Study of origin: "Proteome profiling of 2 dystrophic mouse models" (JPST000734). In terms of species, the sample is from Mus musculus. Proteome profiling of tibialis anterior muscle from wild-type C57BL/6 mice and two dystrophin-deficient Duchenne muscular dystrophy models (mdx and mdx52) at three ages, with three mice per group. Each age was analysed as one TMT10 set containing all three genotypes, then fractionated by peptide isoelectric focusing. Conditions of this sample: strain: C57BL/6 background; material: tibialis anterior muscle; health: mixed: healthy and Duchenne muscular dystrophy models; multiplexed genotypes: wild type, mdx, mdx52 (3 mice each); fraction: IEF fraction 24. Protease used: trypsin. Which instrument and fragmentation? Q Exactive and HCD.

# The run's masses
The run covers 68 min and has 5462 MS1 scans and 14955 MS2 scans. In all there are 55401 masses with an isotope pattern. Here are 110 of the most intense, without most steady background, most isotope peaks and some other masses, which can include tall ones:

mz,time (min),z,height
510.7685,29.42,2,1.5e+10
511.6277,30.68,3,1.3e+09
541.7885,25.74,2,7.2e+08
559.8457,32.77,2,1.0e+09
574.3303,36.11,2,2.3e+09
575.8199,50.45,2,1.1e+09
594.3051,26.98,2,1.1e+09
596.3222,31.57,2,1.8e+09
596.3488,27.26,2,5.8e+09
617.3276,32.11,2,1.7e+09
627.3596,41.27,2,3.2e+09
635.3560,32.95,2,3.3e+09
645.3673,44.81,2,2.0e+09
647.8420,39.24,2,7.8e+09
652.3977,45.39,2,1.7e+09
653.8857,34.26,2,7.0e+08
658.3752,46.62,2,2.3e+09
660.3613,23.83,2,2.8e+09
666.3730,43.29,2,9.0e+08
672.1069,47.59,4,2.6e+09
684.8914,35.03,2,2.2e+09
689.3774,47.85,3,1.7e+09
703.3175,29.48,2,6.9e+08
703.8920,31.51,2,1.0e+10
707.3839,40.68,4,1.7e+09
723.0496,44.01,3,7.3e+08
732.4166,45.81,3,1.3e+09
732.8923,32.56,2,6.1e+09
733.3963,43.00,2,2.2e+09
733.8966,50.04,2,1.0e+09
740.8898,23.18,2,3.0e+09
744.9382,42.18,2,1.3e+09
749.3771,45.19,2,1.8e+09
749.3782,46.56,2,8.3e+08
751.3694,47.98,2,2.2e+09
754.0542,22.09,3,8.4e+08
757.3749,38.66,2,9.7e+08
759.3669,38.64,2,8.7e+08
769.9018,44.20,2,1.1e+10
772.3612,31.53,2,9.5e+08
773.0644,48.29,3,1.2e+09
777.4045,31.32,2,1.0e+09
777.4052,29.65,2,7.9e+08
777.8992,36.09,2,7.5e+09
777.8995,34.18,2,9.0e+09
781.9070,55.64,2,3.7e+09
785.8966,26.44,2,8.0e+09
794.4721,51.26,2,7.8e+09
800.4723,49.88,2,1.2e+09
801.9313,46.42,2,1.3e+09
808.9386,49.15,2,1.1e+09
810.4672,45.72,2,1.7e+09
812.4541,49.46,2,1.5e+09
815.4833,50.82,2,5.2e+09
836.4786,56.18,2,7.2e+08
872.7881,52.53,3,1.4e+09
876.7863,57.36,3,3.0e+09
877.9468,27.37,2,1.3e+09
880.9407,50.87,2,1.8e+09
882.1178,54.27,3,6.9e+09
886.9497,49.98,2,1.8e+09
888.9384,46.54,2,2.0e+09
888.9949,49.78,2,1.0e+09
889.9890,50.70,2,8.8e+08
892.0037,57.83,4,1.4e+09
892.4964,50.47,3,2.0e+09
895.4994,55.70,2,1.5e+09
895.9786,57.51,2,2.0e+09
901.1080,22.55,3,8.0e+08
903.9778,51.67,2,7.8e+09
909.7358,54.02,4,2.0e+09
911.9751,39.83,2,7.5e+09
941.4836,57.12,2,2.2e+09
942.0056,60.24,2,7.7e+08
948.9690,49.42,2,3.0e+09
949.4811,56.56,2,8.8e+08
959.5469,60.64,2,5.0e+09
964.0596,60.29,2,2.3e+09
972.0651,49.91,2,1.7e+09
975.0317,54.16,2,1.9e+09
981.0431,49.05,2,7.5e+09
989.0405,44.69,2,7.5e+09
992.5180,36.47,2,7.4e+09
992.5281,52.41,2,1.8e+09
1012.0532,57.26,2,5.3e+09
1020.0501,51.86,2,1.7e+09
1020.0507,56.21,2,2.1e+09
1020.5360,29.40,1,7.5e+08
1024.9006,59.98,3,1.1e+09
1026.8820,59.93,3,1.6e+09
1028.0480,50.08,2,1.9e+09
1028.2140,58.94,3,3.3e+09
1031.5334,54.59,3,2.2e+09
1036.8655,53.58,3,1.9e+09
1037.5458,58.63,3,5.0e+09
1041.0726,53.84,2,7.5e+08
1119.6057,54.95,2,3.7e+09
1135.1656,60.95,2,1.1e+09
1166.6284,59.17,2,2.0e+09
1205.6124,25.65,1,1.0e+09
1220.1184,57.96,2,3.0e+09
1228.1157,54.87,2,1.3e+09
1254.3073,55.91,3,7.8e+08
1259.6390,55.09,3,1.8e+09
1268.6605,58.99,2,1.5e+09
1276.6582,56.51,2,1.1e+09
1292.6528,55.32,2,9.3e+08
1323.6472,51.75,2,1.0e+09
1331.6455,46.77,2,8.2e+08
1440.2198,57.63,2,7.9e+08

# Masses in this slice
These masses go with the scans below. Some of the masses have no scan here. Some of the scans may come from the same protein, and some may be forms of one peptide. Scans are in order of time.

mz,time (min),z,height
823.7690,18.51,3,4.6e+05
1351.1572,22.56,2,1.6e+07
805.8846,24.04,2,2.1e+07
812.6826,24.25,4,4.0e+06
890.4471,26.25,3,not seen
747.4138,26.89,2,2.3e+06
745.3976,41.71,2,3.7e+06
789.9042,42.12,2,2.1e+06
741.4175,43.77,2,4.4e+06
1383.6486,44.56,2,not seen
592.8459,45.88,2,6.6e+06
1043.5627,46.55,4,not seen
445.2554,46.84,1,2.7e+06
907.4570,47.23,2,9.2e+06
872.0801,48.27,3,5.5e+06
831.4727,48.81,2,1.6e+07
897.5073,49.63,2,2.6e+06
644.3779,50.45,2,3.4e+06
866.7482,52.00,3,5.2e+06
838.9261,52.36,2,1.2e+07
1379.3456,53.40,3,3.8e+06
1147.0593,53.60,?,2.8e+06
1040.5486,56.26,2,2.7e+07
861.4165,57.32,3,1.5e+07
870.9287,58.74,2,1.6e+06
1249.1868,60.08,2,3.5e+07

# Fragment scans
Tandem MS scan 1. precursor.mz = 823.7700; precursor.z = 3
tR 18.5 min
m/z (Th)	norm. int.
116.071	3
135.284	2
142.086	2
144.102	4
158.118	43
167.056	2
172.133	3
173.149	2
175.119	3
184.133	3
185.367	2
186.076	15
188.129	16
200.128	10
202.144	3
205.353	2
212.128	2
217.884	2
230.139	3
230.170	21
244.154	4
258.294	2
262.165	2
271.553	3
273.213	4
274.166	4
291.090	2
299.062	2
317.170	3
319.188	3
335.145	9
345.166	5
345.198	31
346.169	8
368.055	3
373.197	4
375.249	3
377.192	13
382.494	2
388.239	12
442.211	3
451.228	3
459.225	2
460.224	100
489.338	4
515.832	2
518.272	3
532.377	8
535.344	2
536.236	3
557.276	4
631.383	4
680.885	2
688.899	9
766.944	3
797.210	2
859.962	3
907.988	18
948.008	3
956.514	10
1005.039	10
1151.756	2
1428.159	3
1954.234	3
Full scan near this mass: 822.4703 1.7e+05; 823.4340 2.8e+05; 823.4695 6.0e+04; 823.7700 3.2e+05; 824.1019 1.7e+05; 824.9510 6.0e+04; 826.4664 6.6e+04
Fragment matches: y1 at 175.119 | cleaved tag at 230.170 | b1 at 345.198 | b2-18 at 442.211 | b2 at 460.224 | y2 at 532.377 | internal-PPPED at 536.236 | b3 at 557.276 | y6^2 at 631.383 | y7^2 at 688.899 | y11^2 at 907.988 | y12-17^2 at 948.008 | y12^2 at 956.514 | y13^2 at 1005.039
Suggested sequence: [TMT6plex]-DDPPPPEDDENK[TMT6plex]EK[TMT6plex]R via the M+1 peak (99%)
From: S-phase kinase-associated protein 1 (Skp1, Q9WTX5)

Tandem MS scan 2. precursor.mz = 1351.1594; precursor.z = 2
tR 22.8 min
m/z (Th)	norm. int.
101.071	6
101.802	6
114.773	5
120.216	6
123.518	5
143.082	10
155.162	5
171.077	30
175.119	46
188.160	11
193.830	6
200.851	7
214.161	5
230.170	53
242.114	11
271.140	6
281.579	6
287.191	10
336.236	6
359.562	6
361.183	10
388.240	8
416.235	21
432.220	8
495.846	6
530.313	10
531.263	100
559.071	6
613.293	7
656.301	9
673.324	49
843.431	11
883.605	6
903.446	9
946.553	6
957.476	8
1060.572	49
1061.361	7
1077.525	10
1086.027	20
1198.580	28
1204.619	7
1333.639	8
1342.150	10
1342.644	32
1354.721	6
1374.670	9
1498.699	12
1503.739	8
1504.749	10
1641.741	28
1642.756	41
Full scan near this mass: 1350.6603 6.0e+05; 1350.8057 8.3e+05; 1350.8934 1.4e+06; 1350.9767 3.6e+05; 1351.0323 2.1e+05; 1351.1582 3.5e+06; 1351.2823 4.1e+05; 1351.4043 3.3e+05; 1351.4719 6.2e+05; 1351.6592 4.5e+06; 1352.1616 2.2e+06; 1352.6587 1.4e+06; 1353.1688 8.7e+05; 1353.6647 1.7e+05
Fragment matches: internal-AA at 143.082 | internal-P[Oxidation]G at 171.077 | y1 at 175.119 | cleaved tag at 230.170 | internal-P[Oxidation]GA at 242.114 | b1 at 287.191 | y3 at 361.183 | a2 at 388.240 | b2 at 416.235 | y4 at 432.220 | internal-DGK[TMT6plex] at 530.313 | b3 at 531.263 | y7-17 at 656.301 | y7 at 673.324 | y9 at 843.431 | y10 at 957.476 | b6 at 1060.572 | y21-17^2 at 1077.525 | y21^2 at 1086.027 | y13 at 1198.580 | b8 at 1204.619 | parent-18^2 at 1342.150 | parent-17^2 at 1342.644 | b10 at 1374.670 | b11 at 1503.739 | b11+i at 1504.749 | y18 at 1641.741 | y18+i at 1642.756
Suggested sequence: [TMT6plex]-GEDGK[TMT6plex]DGSP[Oxidation]GEP[Oxidation]GANGLP[Oxidation]GAAGER (70%); alternatively another sequence or form (30%)
From: Collagen alpha-1(III) chain (Col3a1, P08121), if the peptide is right

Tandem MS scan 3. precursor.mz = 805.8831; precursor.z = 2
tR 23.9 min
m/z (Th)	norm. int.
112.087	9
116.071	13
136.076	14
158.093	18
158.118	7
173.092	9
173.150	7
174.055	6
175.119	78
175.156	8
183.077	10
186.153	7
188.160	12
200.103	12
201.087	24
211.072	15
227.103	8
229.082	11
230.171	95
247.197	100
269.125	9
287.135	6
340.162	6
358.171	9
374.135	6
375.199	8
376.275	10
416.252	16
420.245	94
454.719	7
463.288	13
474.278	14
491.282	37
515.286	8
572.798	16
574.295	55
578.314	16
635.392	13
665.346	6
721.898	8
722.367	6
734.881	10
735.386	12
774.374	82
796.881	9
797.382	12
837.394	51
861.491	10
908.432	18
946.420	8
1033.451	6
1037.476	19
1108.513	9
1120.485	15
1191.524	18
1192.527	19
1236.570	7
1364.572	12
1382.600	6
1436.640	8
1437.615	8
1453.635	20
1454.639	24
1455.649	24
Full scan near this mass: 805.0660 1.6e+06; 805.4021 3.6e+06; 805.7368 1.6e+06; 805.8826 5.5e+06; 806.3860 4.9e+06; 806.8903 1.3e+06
Fragment matches: imm R-17 at 112.087 | y1-17 at 158.093 | internal-AE-28 at 173.092 | y1 at 175.119 | internal-AE-18 at 183.077 | internal-AQ at 200.103 | internal-AE at 201.087 | cleaved tag at 230.171 | y2-17 at 287.135 | y3-17 at 358.171 | y3 at 375.199 | b1 at 420.245 | a2 at 463.288 | b2 at 491.282 | y5 at 574.295 | b3 at 578.314 | b4 at 665.346 | b5 at 722.367 | y7 at 774.374 | parent-18^2 at 796.881 | parent-18^2+i at 797.382 | b6 at 837.394 | b7 at 908.432 | y9 at 946.420 | y10 at 1033.451 | b8 at 1037.476 | b9 at 1108.513 | y11 at 1120.485 | y12 at 1191.524 | y12+i at 1192.527 | b10 at 1236.570 | b12 at 1436.640
Suggested sequence: [TMT6plex]-W[Trp->Kynurenin]ASSGDAEAQAER (90%)
From: Kelch-like protein 40 (Klhl40, Q9D783)

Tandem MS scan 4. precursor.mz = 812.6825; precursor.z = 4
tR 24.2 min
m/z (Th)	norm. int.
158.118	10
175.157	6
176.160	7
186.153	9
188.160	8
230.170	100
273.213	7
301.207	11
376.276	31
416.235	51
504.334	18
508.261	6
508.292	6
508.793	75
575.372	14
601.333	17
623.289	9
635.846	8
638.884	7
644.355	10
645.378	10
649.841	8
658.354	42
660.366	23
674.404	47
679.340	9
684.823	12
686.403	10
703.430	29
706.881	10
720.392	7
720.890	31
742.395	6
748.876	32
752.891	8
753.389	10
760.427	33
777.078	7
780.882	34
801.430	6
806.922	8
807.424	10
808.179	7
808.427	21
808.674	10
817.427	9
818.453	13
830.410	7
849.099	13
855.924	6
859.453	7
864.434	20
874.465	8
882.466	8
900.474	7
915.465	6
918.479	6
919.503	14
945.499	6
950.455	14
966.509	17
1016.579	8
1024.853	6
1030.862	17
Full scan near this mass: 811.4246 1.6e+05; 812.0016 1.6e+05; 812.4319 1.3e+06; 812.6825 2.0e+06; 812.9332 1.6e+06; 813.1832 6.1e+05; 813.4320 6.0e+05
Fragment matches: cleaved tag at 230.170 | a1 at 273.213 | b1 at 301.207 | y1 at 376.276 | b2 at 416.235 | y2 at 504.334 | b6^2 at 508.793 | y3 at 575.372 | b8^2 at 601.333 | y7^2 at 638.884 | internal-DAK[TMT6plex]T at 645.378 | b9-17^2 at 649.841 | b9^2 at 658.354 | y8^2 at 674.404 | y4-17 at 686.403 | y4 at 703.430 | b10^2 at 706.881 | b11^2 at 742.395 | y10^2 at 760.427 | y5-17 at 801.430 | b12^2 at 806.922 | b12^2+i at 807.424 | parent-17^4 at 808.179 | parent-17^4+i at 808.427 | parent-17^4+2i at 808.674 | y5 at 818.453 | b13-17^2 at 855.924 | b13^2 at 864.434 | y12^2 at 882.466 | y6 at 919.503 | b15^2 at 950.455 | y14^2 at 966.509 | b6 at 1016.579
Suggested sequence: [TMT6plex]-ADAGK[TMT6plex]DANNPAEN[Deamidated]GDAK[TMT6plex]TDQAQK[TMT6plex] via the M+1 peak (90%)
From: Non-histone chromosomal protein HMG-17 (Hmgn2, P09602)

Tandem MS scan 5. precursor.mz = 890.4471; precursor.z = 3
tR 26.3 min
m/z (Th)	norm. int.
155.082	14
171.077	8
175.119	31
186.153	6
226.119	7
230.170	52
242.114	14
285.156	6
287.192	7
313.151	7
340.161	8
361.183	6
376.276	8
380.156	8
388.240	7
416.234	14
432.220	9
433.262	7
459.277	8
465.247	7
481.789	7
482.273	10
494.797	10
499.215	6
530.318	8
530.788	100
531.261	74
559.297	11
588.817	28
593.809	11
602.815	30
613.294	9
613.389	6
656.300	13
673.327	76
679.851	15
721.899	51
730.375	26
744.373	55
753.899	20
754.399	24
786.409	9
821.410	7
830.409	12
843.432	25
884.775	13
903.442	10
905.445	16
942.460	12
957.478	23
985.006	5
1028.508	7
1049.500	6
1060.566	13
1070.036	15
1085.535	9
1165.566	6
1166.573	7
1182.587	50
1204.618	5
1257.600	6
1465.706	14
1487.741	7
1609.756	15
Fragment matches: internal-PG at 155.082 | internal-P[Oxidation]G at 171.077 | y1 at 175.119 | internal-PGA at 226.119 | cleaved tag at 230.170 | internal-GSP at 242.114 | internal-NGL at 285.156 | b1 at 287.192 | internal-P[Oxidation]GAA at 313.151 | internal-PGAN at 340.161 | y3 at 361.183 | a2 at 388.240 | b2 at 416.234 | y4 at 432.220 | internal-P[Oxidation]GAAGE at 499.215 | b6^2 at 530.788 | b3 at 531.261 | b7^2 at 559.297 | b8-18^2 at 593.809 | b8^2 at 602.815 | y7-17 at 656.300 | y7 at 673.327 | b10^2 at 679.851 | b11^2 at 744.373 | y8 at 786.409 | b13^2 at 821.410 | y9 at 843.432 | parent-17^3 at 884.775 | b16^2 at 942.460 | y10 at 957.478 | y11 at 1028.508 | b6 at 1060.566 | y21^2 at 1070.036 | y12 at 1085.535 | y13-17 at 1165.566 | y13-17+i at 1166.573 | y13 at 1182.587 | b8 at 1204.618 | y16 at 1465.706 | b11 at 1487.741 | y18 at 1609.756
Suggested sequence: [TMT6plex]-GEDGK[TMT6plex]DGSPGEPGANGLP[Oxidation]GAAGER (70%); alternatively another sequence or form (30%)
From: Collagen alpha-1(III) chain (Col3a1, P08121), if the peptide is right

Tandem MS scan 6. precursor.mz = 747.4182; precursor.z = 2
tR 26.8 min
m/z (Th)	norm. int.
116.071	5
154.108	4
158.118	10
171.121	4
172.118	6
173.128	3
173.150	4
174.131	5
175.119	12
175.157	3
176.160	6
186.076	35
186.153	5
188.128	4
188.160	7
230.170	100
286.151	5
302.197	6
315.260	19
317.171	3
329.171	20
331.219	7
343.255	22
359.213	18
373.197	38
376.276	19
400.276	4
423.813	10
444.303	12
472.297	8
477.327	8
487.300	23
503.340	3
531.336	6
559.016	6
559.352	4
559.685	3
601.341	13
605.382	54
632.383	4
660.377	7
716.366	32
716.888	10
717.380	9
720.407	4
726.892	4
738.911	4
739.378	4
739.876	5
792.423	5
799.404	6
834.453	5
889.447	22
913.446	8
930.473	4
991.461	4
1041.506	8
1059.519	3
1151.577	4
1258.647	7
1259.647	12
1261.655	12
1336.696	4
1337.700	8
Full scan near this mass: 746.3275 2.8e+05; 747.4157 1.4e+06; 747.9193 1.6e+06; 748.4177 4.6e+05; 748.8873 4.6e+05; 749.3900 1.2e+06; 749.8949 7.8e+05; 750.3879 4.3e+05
Fragment matches: cleaved tag at 230.170 | a1 at 315.260 | b1 at 343.255 | y1 at 376.276 | b2 at 444.303 | y2 at 477.327 | a3 at 503.340 | b3 at 531.336 | y4 at 605.382 | a4 at 632.383 | b4 at 660.377 | y5 at 720.407 | y7 at 834.453 | b7 at 889.447 | y10 at 1151.577
Suggested sequence: [TMT6plex]-ITSEGGDGATK[TMT6plex] (99%)
From: Neurofilament medium polypeptide (Nefm, P08553)

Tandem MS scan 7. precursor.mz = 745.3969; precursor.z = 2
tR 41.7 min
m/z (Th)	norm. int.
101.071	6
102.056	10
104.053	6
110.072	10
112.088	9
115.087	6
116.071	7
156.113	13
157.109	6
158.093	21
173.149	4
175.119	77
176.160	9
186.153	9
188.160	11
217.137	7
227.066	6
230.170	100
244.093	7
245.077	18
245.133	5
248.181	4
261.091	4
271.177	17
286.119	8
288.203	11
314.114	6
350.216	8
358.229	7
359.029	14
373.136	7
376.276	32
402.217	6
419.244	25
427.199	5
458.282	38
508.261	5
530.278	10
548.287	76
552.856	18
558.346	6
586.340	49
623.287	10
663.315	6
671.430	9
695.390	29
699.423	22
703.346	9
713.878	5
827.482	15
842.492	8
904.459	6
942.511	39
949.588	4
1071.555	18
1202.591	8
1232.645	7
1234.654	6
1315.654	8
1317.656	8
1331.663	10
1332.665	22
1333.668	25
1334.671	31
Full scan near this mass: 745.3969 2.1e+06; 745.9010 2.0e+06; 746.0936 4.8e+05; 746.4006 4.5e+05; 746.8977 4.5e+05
Fragment matches: imm Q at 101.071 | imm E at 102.056 | imm M at 104.053 | imm R-17 at 112.088 | y1-18 at 157.109 | y1-17 at 158.093 | y1 at 175.119 | internal-ML-28 at 217.137 | internal-DE-18 at 227.066 | cleaved tag at 230.170 | internal-QD at 244.093 | internal-DE at 245.077 | internal-ML at 245.133 | internal-EM at 261.091 | y2-17 at 271.177 | y2 at 288.203 | internal-QDE at 373.136 | y3-17 at 402.217 | y3 at 419.244 | b1 at 458.282 | y4-18 at 530.278 | y4 at 548.287 | a2 at 558.346 | b2 at 586.340 | y5 at 663.315 | a3 at 671.430 | b3 at 699.423 | b4 at 827.482 | y7 at 904.459 | b5 at 942.511 | b6 at 1071.555 | b7 at 1202.591
Suggested sequence: [TMT6plex]-K[Succinyl]QLQDEMLR (90%)
From: Prelamin-A/C (Lmna, P48678)

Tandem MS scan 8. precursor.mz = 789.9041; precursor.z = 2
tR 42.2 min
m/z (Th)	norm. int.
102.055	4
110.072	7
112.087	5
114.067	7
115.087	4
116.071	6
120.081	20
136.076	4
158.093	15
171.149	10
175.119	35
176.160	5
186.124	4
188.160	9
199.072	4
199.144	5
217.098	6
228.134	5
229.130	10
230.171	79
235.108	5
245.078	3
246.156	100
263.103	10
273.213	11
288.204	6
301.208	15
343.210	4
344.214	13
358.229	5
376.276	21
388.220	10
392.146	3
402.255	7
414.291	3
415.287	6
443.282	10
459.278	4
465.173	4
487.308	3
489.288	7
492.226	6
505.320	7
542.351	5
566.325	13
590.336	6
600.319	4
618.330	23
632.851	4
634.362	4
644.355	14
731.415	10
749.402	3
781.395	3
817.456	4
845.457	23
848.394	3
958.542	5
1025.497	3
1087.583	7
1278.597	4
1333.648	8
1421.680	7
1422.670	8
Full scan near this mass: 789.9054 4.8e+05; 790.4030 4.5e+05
Fragment matches: imm E at 102.055 | imm R-17 at 112.087 | y1-17 at 158.093 | y1 at 175.119 | internal-LN at 228.134 | y2-17 at 229.130 | cleaved tag at 230.171 | y2 at 246.156 | a1 at 273.213 | b1 at 301.208 | b2 at 402.255 | b3 at 489.288 | y4 at 492.226 | a4 at 590.336 | b4-18 at 600.319 | b4 at 618.330 | b5 at 731.415 | parent-17^2 at 781.395 | b6 at 845.457 | y7 at 848.394 | b7 at 958.542 | b8 at 1087.583 | y11 at 1278.597 | b10 at 1333.648
Suggested sequence: [TMT6plex]-ATSELNLEMDAR (99%)
From: Platelet-derived growth factor receptor alpha (Pdgfra, P26618)

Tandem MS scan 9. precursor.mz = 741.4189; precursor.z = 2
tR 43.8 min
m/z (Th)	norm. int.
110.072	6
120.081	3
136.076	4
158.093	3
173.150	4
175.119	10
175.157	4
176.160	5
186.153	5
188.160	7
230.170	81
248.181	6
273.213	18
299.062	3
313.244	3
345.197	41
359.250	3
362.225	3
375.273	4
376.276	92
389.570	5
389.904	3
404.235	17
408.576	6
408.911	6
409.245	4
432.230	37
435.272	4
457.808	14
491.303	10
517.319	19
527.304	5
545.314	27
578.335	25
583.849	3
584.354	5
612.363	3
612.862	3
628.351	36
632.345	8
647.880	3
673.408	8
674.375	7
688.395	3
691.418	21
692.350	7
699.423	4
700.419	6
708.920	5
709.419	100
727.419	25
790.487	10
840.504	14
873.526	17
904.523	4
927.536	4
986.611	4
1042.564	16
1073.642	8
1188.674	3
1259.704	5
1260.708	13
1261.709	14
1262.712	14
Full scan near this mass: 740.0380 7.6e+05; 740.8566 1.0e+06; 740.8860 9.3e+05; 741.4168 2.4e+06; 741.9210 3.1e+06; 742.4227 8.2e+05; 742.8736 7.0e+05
Fragment matches: cleaved tag at 230.170 | b1 at 345.197 | y1-17 at 359.250 | y1 at 376.276 | a2 at 404.235 | b2 at 432.230 | y2 at 491.303 | a3 at 517.319 | b3-18 at 527.304 | b3 at 545.314 | y3 at 578.335 | b4-64 at 628.351 | y4-18 at 673.408 | y4 at 691.418 | b4 at 692.350 | parent-64^2 at 709.419 | b5-64 at 727.419 | y5 at 790.487 | b6-64 at 840.504 | y6-64 at 873.526 | b7-64 at 927.536 | y7-64 at 986.611 | b8-64 at 1042.564 | y8-64 at 1073.642
Suggested sequence: [TMT6plex]-DSLM[Oxidation]VLSDK[TMT6plex] (99%)
From: Cyclic GMP-AMP phosphodiesterase SMPDL3A (Smpdl3a, P70158)

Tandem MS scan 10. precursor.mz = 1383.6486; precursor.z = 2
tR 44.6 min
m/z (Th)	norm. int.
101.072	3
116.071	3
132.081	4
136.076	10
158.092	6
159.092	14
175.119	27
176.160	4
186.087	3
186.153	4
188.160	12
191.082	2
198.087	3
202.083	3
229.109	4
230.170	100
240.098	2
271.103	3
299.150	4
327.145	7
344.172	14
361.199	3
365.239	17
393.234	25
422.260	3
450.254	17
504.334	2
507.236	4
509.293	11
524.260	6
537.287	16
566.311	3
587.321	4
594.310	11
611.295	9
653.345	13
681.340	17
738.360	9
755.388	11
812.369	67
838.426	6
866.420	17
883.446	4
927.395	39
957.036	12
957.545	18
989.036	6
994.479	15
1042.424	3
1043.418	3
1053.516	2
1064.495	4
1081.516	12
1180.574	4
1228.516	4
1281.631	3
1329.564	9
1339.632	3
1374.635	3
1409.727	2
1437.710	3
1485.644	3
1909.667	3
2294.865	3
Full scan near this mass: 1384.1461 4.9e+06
Fragment matches: imm Q at 101.072 | imm Y at 136.076 | y1-17 at 158.092 | imm W at 159.092 | y1 at 175.119 | internal-GQ at 186.087 | internal-SN at 202.083 | cleaved tag at 230.170 | y2-17 at 344.172 | y2 at 361.199 | a1 at 365.239 | b1 at 393.234 | a2 at 422.260 | b2 at 450.254 | y3-17 at 507.236 | a3 at 509.293 | y3 at 524.260 | b3 at 537.287 | a4 at 566.311 | b4 at 594.310 | y4 at 611.295 | a5 at 653.345 | b5 at 681.340 | b6 at 738.360 | y6 at 812.369 | a7 at 838.426 | b7 at 866.420 | y7 at 927.395 | b8 at 994.479 | y8 at 1042.424 | a9 at 1053.516 | b9-17 at 1064.495 | b9 at 1081.516 | b10 at 1180.574 | y10 at 1228.516 | b11 at 1281.631 | y11 at 1329.564 | parent-18^2 at 1374.635 | a13 at 1409.727 | b13 at 1437.710 | y13 at 1485.644
Suggested sequence: [TMT6plex]-YGSGSGQQSVTGVTSVDDSNSYWR (99%)
From: Stromal cell-derived factor 2 (Sdf2, Q9DCT5)

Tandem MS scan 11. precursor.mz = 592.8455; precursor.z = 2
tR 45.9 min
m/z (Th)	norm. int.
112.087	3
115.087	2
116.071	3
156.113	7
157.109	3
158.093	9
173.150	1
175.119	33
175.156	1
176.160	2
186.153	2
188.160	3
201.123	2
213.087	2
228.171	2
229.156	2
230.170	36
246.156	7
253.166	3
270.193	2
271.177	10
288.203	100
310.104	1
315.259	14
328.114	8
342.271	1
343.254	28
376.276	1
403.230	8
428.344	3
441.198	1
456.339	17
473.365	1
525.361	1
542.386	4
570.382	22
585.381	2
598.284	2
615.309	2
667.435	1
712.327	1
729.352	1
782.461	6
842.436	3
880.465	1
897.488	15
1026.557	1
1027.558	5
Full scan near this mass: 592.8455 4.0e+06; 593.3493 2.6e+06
Fragment matches: imm R-17 at 112.087 | y1-18 at 157.109 | y1-17 at 158.093 | y1 at 175.119 | internal-PD at 213.087 | cleaved tag at 230.170 | y2-18 at 270.193 | y2-17 at 271.177 | y2 at 288.203 | a1 at 315.259 | internal-PDD at 328.114 | b1 at 343.254 | y3 at 403.230 | a2 at 428.344 | internal-PDDL at 441.198 | b2 at 456.339 | a3 at 542.386 | b3 at 570.382 | y5-17 at 598.284 | y5 at 615.309 | b4 at 667.435 | y6-17 at 712.327 | y6 at 729.352 | b5 at 782.461 | y7 at 842.436 | b6-17 at 880.465 | b6 at 897.488
Suggested sequence: [TMT6plex]-LLNPDDLR (99%)
From: Ankyrin repeat and LEM domain-containing protein 2 (Ankle2, Q6P1H6)

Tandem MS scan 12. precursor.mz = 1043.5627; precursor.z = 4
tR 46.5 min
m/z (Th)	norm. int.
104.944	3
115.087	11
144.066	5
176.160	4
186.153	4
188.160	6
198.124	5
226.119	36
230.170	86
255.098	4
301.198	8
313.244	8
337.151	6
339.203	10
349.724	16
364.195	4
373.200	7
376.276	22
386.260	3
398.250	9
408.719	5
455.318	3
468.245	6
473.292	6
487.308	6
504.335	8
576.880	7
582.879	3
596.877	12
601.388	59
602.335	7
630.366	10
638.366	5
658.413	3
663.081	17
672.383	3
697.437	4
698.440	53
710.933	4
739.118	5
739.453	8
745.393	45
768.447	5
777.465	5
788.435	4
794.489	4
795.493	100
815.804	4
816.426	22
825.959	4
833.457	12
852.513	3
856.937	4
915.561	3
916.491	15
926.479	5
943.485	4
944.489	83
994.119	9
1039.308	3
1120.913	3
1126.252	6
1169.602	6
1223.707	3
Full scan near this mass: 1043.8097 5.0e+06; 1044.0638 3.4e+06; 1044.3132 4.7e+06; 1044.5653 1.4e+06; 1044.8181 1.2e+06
Fragment matches: b1 at 144.066 | internal-QP-28 at 198.124 | internal-QP at 226.119 | cleaved tag at 230.170 | b2-18 at 255.098 | y3^2 at 301.198 | internal-PQL at 339.203 | y4^2 at 349.724 | b4-18^2 at 364.195 | b4^2 at 373.200 | y1 at 376.276 | y5^2 at 398.250 | b5^2 at 408.719 | internal-K[TMT6plex]P at 455.318 | internal-PQLE at 468.245 | internal-K[TMT6plex]D at 473.292 | y2-17 at 487.308 | y2 at 504.335 | y6^2 at 576.880 | y3 at 601.388 | internal-EK[TMT6plex]D at 602.335 | b3 at 630.366 | y7^2 at 658.413 | y11^3 at 663.081 | y4 at 698.440 | y13^3 at 739.118 | y13^3+i at 739.453 | b4 at 745.393 | y14^3 at 777.465 | a5 at 788.435 | y5 at 795.493 | y15^3 at 815.804 | b5 at 816.426 | a6 at 916.491 | b6-18 at 926.479 | b6 at 944.489 | y11^2 at 994.119 | parent-17^4 at 1039.308 | b23^3 at 1126.252 | b8 at 1169.602
Suggested sequence: [Acetyl]-TEK[TMT6plex]DAQPQLEEADDDLDSK[TMT6plex]LNYK[TMT6plex]PPPQK[TMT6plex] (99%)
From: Rho GDP-dissociation inhibitor 2 (Arhgdib, Q61599)

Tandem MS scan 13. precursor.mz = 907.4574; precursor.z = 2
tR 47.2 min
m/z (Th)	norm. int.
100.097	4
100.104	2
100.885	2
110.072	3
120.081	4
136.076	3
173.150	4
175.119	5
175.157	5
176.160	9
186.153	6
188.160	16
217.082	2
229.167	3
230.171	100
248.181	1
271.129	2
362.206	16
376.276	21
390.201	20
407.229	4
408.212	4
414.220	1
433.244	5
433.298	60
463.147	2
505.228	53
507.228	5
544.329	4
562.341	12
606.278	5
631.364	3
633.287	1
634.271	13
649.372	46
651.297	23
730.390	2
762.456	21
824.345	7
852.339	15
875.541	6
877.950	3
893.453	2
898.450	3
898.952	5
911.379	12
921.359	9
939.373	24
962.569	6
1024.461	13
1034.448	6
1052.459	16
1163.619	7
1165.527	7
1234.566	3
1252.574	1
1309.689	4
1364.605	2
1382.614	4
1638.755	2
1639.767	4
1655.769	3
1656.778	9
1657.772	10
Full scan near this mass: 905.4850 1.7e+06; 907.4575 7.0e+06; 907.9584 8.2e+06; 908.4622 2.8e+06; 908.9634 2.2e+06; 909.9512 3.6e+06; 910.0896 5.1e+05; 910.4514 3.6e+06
Fragment matches: internal-SE at 217.082 | cleaved tag at 230.171 | a1 at 362.206 | y1 at 376.276 | b1 at 390.201 | y2 at 433.298 | internal-DEW[Dioxidation] at 463.147 | b2 at 505.228 | y3-18 at 544.329 | y3 at 562.341 | a3 at 606.278 | y4-18 at 631.364 | b3 at 634.271 | y4 at 649.372 | y5 at 762.456 | a4 at 824.345 | b4 at 852.339 | y6 at 875.541 | parent-18^2 at 898.450 | parent-17^2 at 898.952 | a5 at 911.379 | b5-18 at 921.359 | b5 at 939.373 | y7 at 962.569 | a6 at 1024.461 | b6-18 at 1034.448 | b6 at 1052.459 | y8-17 at 1163.619 | b8-18 at 1234.566 | b8 at 1252.574 | y9 at 1309.689
Suggested sequence: [TMT6plex]-C[Carbamidomethyl]DEW[Dioxidation]SIISEGK[TMT6plex] (90%)
From: Serotransferrin (Tf, Q921I1)

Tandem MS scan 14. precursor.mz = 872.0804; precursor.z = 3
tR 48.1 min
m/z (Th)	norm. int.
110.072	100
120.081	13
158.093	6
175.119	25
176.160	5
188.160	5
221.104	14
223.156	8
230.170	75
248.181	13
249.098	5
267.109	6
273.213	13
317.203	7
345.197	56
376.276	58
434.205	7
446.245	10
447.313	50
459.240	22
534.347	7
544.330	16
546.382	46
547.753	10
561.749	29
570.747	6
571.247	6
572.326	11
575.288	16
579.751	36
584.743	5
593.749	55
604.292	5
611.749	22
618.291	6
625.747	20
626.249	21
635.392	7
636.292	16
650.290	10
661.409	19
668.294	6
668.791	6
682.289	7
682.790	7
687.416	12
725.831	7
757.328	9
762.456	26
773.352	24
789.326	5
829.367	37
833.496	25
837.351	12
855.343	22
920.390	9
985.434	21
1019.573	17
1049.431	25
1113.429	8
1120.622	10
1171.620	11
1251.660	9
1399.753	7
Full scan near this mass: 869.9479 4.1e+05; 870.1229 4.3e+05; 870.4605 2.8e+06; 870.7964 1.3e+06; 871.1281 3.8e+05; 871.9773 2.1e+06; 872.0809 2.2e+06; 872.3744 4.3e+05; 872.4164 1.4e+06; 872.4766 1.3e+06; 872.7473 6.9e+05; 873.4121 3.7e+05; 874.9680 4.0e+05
Fragment matches: imm H at 110.072 | cleaved tag at 230.170 | b1 at 317.203 | y1 at 376.276 | b2 at 446.245 | y2 at 447.313 | y3 at 546.382 | b3 at 575.288 | b8^2 at 625.747 | b8^2+i at 626.249 | y4 at 661.409 | b9^2 at 682.289 | b9^2+i at 682.790 | y5 at 762.456 | b5-64 at 773.352 | b11-18^2 at 789.326 | y6 at 833.496 | b5 at 837.351 | b6-64 at 920.390 | y7 at 1019.573 | b7-64 at 1049.431 | b7 at 1113.429 | y8 at 1120.622 | y9 at 1251.660
Suggested sequence: [TMT6plex]-SEEM[Oxidation]DM[Oxidation]EHIMTWATDVAK[TMT6plex] (99%)
From: Mitogen-activated protein kinase kinase kinase 20 (Map3k20, Q9ESL4)

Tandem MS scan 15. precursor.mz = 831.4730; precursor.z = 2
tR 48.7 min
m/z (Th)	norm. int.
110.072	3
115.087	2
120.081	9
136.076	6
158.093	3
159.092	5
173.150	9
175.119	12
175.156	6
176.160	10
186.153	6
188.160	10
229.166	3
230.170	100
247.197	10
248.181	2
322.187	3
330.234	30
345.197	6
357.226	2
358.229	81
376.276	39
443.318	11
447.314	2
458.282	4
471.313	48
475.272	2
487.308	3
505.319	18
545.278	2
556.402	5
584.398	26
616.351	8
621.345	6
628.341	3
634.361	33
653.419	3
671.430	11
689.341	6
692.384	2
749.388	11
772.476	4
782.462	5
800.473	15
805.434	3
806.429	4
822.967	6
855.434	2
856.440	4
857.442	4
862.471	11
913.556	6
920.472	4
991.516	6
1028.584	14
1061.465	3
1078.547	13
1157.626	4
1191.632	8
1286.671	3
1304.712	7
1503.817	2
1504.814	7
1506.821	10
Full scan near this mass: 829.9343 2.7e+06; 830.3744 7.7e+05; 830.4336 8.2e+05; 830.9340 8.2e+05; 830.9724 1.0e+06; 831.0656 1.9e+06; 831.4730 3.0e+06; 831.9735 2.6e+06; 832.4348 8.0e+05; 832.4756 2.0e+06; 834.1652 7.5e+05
Fragment matches: cleaved tag at 230.170 | a1 at 330.234 | b1 at 358.229 | y1 at 376.276 | a2 at 443.318 | b2 at 471.313 | y2-18 at 487.308 | y2 at 505.319 | a3 at 556.402 | b3 at 584.398 | y3-18 at 616.351 | y3 at 634.361 | b4-18 at 653.419 | b4 at 671.430 | y4 at 749.388 | a5 at 772.476 | b5-18 at 782.462 | b5 at 800.473 | parent-17^2 at 822.967 | y5 at 862.471 | b6 at 913.556 | y6 at 991.516 | b7 at 1028.584 | y7 at 1078.547 | b8 at 1157.626 | y8 at 1191.632 | b9 at 1286.671 | y9 at 1304.712
Suggested sequence: [TMT6plex]-QLLSELDEEK[TMT6plex] (99%)
From: SH3 domain-containing kinase-binding protein 1 (Sh3kbp1, Q8R550)

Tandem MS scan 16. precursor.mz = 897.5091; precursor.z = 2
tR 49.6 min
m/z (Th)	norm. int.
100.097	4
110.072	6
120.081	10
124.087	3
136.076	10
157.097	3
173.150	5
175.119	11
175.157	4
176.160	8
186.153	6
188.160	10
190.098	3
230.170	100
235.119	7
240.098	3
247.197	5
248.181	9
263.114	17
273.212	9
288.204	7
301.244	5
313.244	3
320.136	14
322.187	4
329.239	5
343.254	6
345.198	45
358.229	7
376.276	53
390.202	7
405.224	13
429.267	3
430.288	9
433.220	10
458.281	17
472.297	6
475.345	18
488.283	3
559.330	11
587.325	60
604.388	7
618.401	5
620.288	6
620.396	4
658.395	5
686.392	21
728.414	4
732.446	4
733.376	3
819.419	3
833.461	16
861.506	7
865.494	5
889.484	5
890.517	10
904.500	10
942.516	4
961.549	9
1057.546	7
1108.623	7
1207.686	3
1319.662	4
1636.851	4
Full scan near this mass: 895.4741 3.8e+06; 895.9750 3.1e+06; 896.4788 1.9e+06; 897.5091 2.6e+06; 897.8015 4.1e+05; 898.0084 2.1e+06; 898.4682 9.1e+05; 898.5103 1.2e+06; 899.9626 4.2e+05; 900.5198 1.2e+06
Fragment matches: imm F at 120.081 | cleaved tag at 230.170 | b1 at 345.198 | y1 at 376.276 | a2 at 430.288 | b2 at 458.281 | y2 at 475.345 | a3 at 559.330 | b3 at 587.325 | y3 at 604.388 | a4 at 658.395 | b4 at 686.392 | y4 at 732.446 | b5 at 833.461 | y6 at 890.517 | b6 at 904.500 | y7 at 961.549 | y8 at 1108.623 | y9 at 1207.686 | b10 at 1319.662
Suggested sequence: [TMT6plex]-DLEVFAGTQEVK[TMT6plex] (99%)
From: Methenyltetrahydrofolate synthase domain-containing protein (Mthfsd, D3Z4L1)

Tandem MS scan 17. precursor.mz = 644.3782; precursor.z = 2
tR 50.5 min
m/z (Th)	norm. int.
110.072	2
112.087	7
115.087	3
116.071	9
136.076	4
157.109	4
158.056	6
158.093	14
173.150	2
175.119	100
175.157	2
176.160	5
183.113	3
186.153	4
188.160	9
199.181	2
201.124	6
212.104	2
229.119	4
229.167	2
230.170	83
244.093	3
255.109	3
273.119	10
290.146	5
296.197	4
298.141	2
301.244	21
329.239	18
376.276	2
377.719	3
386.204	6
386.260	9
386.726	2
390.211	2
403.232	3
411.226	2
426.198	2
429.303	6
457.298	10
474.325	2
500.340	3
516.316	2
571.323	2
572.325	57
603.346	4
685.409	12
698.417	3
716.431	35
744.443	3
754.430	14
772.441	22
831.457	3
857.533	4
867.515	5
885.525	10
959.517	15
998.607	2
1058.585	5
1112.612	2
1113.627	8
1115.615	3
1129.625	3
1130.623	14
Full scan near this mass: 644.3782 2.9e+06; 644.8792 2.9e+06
Fragment matches: imm R-17 at 112.087 | y1-18 at 157.109 | y1-17 at 158.093 | y1 at 175.119 | internal-LS-18 at 183.113 | internal-LS at 201.124 | internal-DL at 229.119 | cleaved tag at 230.170 | internal-GAD at 244.093 | y2-17 at 273.119 | y2 at 290.146 | a1 at 301.244 | b1 at 329.239 | y3-17 at 386.204 | b2 at 386.260 | y3 at 403.232 | a3 at 429.303 | b3 at 457.298 | y4 at 516.316 | b4 at 572.325 | y5 at 603.346 | b5 at 685.409 | y6-18 at 698.417 | y6 at 716.431 | a6 at 744.443 | b6-18 at 754.430 | b6 at 772.441 | y7 at 831.457 | a7 at 857.533 | b7-18 at 867.515 | b7 at 885.525 | y9 at 959.517 | b8 at 998.607 | b9 at 1113.627
Suggested sequence: [TMT6plex]-VGADLSLLDR (99%)
From: Nuclear factor NF-kappa-B p105 subunit (Nfkb1, P25799)

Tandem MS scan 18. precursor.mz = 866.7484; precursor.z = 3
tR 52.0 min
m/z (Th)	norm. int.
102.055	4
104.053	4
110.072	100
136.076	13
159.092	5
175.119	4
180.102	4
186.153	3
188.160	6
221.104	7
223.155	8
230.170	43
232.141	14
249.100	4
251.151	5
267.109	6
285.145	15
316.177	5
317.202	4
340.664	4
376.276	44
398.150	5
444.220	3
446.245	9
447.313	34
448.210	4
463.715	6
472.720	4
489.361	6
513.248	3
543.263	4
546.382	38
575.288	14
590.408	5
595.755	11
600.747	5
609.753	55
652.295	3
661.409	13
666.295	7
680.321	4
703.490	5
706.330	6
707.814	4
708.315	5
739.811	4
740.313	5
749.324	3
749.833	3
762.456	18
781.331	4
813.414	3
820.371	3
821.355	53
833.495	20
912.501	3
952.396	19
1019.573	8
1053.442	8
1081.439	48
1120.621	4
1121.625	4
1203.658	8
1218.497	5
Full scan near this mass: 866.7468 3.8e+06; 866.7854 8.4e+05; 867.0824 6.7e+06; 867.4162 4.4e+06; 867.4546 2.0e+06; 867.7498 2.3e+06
Relative to scan 14, the neutral mass is about 16.00 Da lighter. Shared peaks include that scan's y1, y2, y3, y4, y5, y6, y7 and y8. Moved by the same mass: scan 14's b5 to 821.355.
Fragment matches: imm E at 102.055 | imm M at 104.053 | imm H at 110.072 | imm W at 159.092 | internal-HI-28 at 223.155 | cleaved tag at 230.170 | internal-EH-18 at 249.100 | internal-HI at 251.151 | internal-EH at 267.109 | b1 at 317.202 | y1 at 376.276 | internal-MEH at 398.150 | b2 at 446.245 | y2 at 447.313 | y3 at 546.382 | b3 at 575.288 | b8-18^2 at 600.747 | b8^2 at 609.753 | y4 at 661.409 | b9^2 at 666.295 | b4 at 706.330 | b10^2 at 739.811 | b10^2+i at 740.313 | y5 at 762.456 | b11-18^2 at 781.331 | b5 at 821.355 | y6 at 833.495 | b6 at 952.396 | y7 at 1019.573 | a7 at 1053.442 | b7 at 1081.439 | y8 at 1120.621 | y8+i at 1121.625 | y9-64 at 1203.658 | b8 at 1218.497
Suggested sequence: [TMT6plex]-SEEMDMEHIM[Oxidation]TWATDVAK[TMT6plex] (99%)
From: Mitogen-activated protein kinase kinase kinase 20 (Map3k20, Q9ESL4)

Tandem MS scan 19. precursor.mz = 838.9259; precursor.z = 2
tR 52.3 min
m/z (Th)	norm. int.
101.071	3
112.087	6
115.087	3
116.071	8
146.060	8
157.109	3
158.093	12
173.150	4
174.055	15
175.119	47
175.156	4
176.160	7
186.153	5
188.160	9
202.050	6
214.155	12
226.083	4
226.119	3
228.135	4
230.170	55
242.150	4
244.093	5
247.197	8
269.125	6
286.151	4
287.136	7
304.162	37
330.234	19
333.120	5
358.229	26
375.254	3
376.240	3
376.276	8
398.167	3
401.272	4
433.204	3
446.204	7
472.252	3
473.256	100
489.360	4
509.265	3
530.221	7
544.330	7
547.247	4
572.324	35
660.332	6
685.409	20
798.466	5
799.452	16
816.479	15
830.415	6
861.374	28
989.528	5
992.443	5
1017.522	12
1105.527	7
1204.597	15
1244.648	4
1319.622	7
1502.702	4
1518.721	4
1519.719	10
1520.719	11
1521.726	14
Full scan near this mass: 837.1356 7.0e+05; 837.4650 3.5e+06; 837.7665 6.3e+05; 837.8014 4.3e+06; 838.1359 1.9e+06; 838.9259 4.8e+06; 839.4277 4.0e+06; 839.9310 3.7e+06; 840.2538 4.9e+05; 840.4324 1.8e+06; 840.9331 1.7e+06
Fragment matches: imm Q at 101.071 | imm R-17 at 112.087 | y1-18 at 157.109 | y1-17 at 158.093 | y1 at 175.119 | internal-NE-18 at 226.083 | internal-LN at 228.135 | cleaved tag at 230.170 | internal-NE at 244.093 | y2-18 at 286.151 | y2-17 at 287.136 | y2 at 304.162 | a1 at 330.234 | internal-NW[Dioxidation] at 333.120 | b1 at 358.229 | y3 at 433.204 | internal-LNW[Dioxidation] at 446.204 | b2 at 473.256 | y4-17 at 530.221 | a3 at 544.330 | y4 at 547.247 | b3 at 572.324 | y5 at 660.332 | b4 at 685.409 | b5 at 799.452 | parent-17^2 at 830.415 | y6-17 at 861.374 | a6 at 989.528 | y7 at 992.443 | b6 at 1017.522 | y8 at 1105.527 | y9 at 1204.597 | b8 at 1244.648 | y10 at 1319.622
Suggested sequence: [TMT6plex]-QDVLNW[Dioxidation]LNEER (90%)
From: Serine/threonine-protein phosphatase 6 regulatory subunit 3 (Ppp6r3, Q922D4)

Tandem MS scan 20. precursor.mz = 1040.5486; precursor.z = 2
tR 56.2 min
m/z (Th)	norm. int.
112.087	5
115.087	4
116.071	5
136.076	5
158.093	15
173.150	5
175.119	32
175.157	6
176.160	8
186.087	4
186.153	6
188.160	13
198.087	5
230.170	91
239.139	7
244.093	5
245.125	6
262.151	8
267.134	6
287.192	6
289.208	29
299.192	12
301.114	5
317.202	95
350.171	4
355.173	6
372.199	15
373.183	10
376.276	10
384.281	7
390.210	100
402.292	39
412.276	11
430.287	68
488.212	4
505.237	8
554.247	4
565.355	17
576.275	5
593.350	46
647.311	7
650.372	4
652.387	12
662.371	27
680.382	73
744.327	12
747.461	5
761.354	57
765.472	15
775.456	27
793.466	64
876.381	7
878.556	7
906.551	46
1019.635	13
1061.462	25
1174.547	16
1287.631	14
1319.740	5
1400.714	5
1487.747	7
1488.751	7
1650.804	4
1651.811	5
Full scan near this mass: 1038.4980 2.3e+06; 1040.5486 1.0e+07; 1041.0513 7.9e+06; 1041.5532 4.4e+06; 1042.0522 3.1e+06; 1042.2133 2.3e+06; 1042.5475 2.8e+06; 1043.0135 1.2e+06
Fragment matches: imm R-17 at 112.087 | imm Y at 136.076 | y1-17 at 158.093 | y1 at 175.119 | internal-GQ at 186.087 | cleaved tag at 230.170 | internal-QD at 244.093 | y2-17 at 245.125 | y2 at 262.151 | a1 at 289.208 | internal-GQD at 301.114 | b1 at 317.202 | y3-18 at 372.199 | y3-17 at 373.183 | y3 at 390.210 | a2 at 402.292 | b2-18 at 412.276 | b2 at 430.287 | y4-17 at 488.212 | y4 at 505.237 | a3 at 565.355 | y5 at 576.275 | b3 at 593.350 | y6 at 647.311 | a4 at 652.387 | b4-18 at 662.371 | b4 at 680.382 | y7-17 at 744.327 | y7 at 761.354 | a5 at 765.472 | b5-18 at 775.456 | b5 at 793.466 | y8 at 876.381 | a6 at 878.556 | b6 at 906.551 | b7 at 1019.635 | y10 at 1061.462 | y11 at 1174.547 | y12 at 1287.631 | b10 at 1319.740 | y13 at 1400.714 | y14 at 1487.747 | y14+i at 1488.751 | y15 at 1650.804 | y15+i at 1651.811
Suggested sequence: [TMT6plex]-SIYSLILGQDNAADQSR (99%)
From: ER membrane protein complex subunit 3 (Emc3, Q99KI3)

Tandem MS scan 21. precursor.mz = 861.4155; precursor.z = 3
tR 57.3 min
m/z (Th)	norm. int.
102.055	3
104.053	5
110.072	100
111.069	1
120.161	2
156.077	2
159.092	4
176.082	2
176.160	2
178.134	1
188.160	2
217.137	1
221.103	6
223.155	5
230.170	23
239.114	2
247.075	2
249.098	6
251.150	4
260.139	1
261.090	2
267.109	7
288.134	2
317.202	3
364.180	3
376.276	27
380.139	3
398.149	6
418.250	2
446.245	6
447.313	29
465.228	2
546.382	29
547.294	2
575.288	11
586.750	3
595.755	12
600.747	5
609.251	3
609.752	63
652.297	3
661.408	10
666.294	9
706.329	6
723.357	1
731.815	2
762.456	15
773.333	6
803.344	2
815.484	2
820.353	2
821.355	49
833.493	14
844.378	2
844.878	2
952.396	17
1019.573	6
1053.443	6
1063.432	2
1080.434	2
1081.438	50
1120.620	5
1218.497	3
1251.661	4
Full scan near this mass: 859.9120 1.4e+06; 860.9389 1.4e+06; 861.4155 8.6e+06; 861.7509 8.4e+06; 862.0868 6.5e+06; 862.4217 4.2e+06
Compared with scan 18, this peptide measures about 16.00 Da lighter. Recurring here: scan 18's y1, y2, y3, y4, y5, y6, y7 and y8. Moved by the same mass, divided by the ion's charge: scan 18's b10^2 to 731.815.
Fragment matches: imm E at 102.055 | imm M at 104.053 | imm H at 110.072 | imm W at 159.092 | internal-HI-28 at 223.155 | cleaved tag at 230.170 | internal-EH-28 at 239.114 | internal-MD at 247.075 | internal-EH-18 at 249.098 | internal-HI at 251.150 | internal-TW-28 at 260.139 | internal-EM at 261.090 | internal-EH at 267.109 | internal-TW at 288.134 | b1 at 317.202 | y1 at 376.276 | internal-MEH-18 at 380.139 | internal-MEH at 398.149 | a2 at 418.250 | b2 at 446.245 | y2 at 447.313 | y3 at 546.382 | a3 at 547.294 | b3 at 575.288 | b8-18^2 at 600.747 | b8^2 at 609.752 | y4 at 661.408 | b9^2 at 666.294 | b4 at 706.329 | b10^2 at 731.815 | y5 at 762.456 | b11-18^2 at 773.333 | b5-18 at 803.344 | y6-18 at 815.484 | b5 at 821.355 | y6 at 833.493 | b6 at 952.396 | y7 at 1019.573 | a7 at 1053.443 | b7-18 at 1063.432 | b7 at 1081.438 | y8 at 1120.620 | b8 at 1218.497 | y9 at 1251.661
Suggested sequence: [TMT6plex]-SEEMDMEHIMTWATDVAK[TMT6plex] (99%)
From: Mitogen-activated protein kinase kinase kinase 20 (Map3k20, Q9ESL4)

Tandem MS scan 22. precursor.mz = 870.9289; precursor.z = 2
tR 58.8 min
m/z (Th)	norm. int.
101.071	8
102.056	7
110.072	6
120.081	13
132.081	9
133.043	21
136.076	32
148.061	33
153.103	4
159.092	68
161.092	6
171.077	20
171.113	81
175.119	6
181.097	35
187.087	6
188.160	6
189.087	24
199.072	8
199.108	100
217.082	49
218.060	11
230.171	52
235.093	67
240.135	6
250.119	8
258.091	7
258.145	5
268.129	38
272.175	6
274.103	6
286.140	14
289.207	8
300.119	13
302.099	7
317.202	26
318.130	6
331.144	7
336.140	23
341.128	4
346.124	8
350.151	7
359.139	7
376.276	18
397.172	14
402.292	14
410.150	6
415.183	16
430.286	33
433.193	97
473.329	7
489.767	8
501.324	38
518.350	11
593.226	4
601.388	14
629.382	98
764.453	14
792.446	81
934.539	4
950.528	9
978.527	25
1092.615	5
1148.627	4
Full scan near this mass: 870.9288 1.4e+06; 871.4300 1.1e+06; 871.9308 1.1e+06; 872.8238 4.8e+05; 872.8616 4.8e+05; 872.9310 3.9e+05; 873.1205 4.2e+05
Fragment matches: imm Q at 101.071 | imm E at 102.056 | imm C(cam) at 133.043 | imm Y at 136.076 | y1 at 148.061 | imm W at 159.092 | internal-TS-28 at 161.092 | internal-TS-18 at 171.077 | internal-LG at 171.113 | internal-PT-18 at 181.097 | internal-TS at 189.087 | internal-PT at 199.108 | y2-18 at 217.082 | internal-GC[Carbamidomethyl] at 218.060 | cleaved tag at 230.171 | y2 at 235.093 | internal-C[Carbamidomethyl]P at 258.091 | internal-PTS-18 at 268.129 | internal-PTS at 286.140 | a1 at 289.207 | b1 at 317.202 | y3-18 at 318.130 | internal-LGC[Carbamidomethyl] at 331.144 | y3 at 336.140 | internal-C[Carbamidomethyl]PT-18 at 341.128 | internal-YW at 350.151 | internal-C[Carbamidomethyl]PT at 359.139 | a2 at 402.292 | y4-18 at 415.183 | b2 at 430.286 | y4 at 433.193 | a3 at 473.329 | b3 at 501.324 | y5 at 593.226 | a4 at 601.388 | b4 at 629.382 | a5 at 764.453 | b5 at 792.446 | a6 at 950.528 | b6 at 978.527 | b8 at 1148.627
Suggested sequence: [TMT6plex]-SIAQYWLGC[Carbamidomethyl]PTSE (99%)
From: Vitronectin (Vtn, P29788)

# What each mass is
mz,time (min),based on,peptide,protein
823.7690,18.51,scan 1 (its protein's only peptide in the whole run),[TMT6plex]-DDPPPPEDDENK[TMT6plex]EK[TMT6plex]R via the M+1 peak,Skp1 (rests on one peptide)
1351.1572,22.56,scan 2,[TMT6plex]-GEDGK[TMT6plex]DGSP[Oxidation]GEP[Oxidation]GANGLP[Oxidation]GAAGER (uncertain),"Col3a1, if the peptide is right"
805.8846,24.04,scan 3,[TMT6plex]-W[Trp->Kynurenin]ASSGDAEAQAER,Klhl40
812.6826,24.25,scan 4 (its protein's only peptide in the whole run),[TMT6plex]-ADAGK[TMT6plex]DANNPAEN[Deamidated]GDAK[TMT6plex]TDQAQK[TMT6plex] via the M+1 peak,Hmgn2 (rests on one peptide)
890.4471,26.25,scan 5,[TMT6plex]-GEDGK[TMT6plex]DGSPGEPGANGLP[Oxidation]GAAGER (uncertain),"Col3a1, if the peptide is right"
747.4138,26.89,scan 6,[TMT6plex]-ITSEGGDGATK[TMT6plex],Nefm
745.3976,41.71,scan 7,[TMT6plex]-K[Succinyl]QLQDEMLR,Lmna
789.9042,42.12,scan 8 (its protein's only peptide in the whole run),[TMT6plex]-ATSELNLEMDAR,Pdgfra (rests on one peptide)
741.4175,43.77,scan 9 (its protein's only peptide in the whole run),[TMT6plex]-DSLM[Oxidation]VLSDK[TMT6plex],Smpdl3a (rests on one peptide)
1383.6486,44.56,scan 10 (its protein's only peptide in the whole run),[TMT6plex]-YGSGSGQQSVTGVTSVDDSNSYWR,Sdf2 (rests on one peptide)
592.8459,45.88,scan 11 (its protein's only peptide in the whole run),[TMT6plex]-LLNPDDLR,Ankle2 (rests on one peptide)
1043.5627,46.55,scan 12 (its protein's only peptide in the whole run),[Acetyl]-TEK[TMT6plex]DAQPQLEEADDDLDSK[TMT6plex]LNYK[TMT6plex]PPPQK[TMT6plex],Arhgdib (rests on one peptide)
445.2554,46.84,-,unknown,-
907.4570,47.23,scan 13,[TMT6plex]-C[Carbamidomethyl]DEW[Dioxidation]SIISEGK[TMT6plex],Tf
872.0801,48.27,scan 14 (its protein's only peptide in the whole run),[TMT6plex]-SEEM[Oxidation]DM[Oxidation]EHIMTWATDVAK[TMT6plex],Map3k20 (rests on one peptide)
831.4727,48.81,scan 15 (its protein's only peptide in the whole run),[TMT6plex]-QLLSELDEEK[TMT6plex],Sh3kbp1 (rests on one peptide)
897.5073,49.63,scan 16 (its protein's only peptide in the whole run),[TMT6plex]-DLEVFAGTQEVK[TMT6plex],Mthfsd (rests on one peptide)
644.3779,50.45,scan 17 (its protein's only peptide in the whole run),[TMT6plex]-VGADLSLLDR,Nfkb1 (rests on one peptide)
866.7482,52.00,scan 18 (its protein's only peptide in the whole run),[TMT6plex]-SEEMDMEHIM[Oxidation]TWATDVAK[TMT6plex],Map3k20 (rests on one peptide)
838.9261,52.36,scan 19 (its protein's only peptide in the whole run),[TMT6plex]-QDVLNW[Dioxidation]LNEER,Ppp6r3 (rests on one peptide)
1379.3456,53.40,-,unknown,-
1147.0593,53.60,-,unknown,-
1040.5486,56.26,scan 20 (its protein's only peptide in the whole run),[TMT6plex]-SIYSLILGQDNAADQSR,Emc3 (rests on one peptide)
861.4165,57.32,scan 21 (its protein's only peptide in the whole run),[TMT6plex]-SEEMDMEHIMTWATDVAK[TMT6plex],Map3k20 (rests on one peptide)
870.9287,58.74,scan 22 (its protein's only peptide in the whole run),[TMT6plex]-SIAQYWLGC[Carbamidomethyl]PTSE,Vtn (rests on one peptide)
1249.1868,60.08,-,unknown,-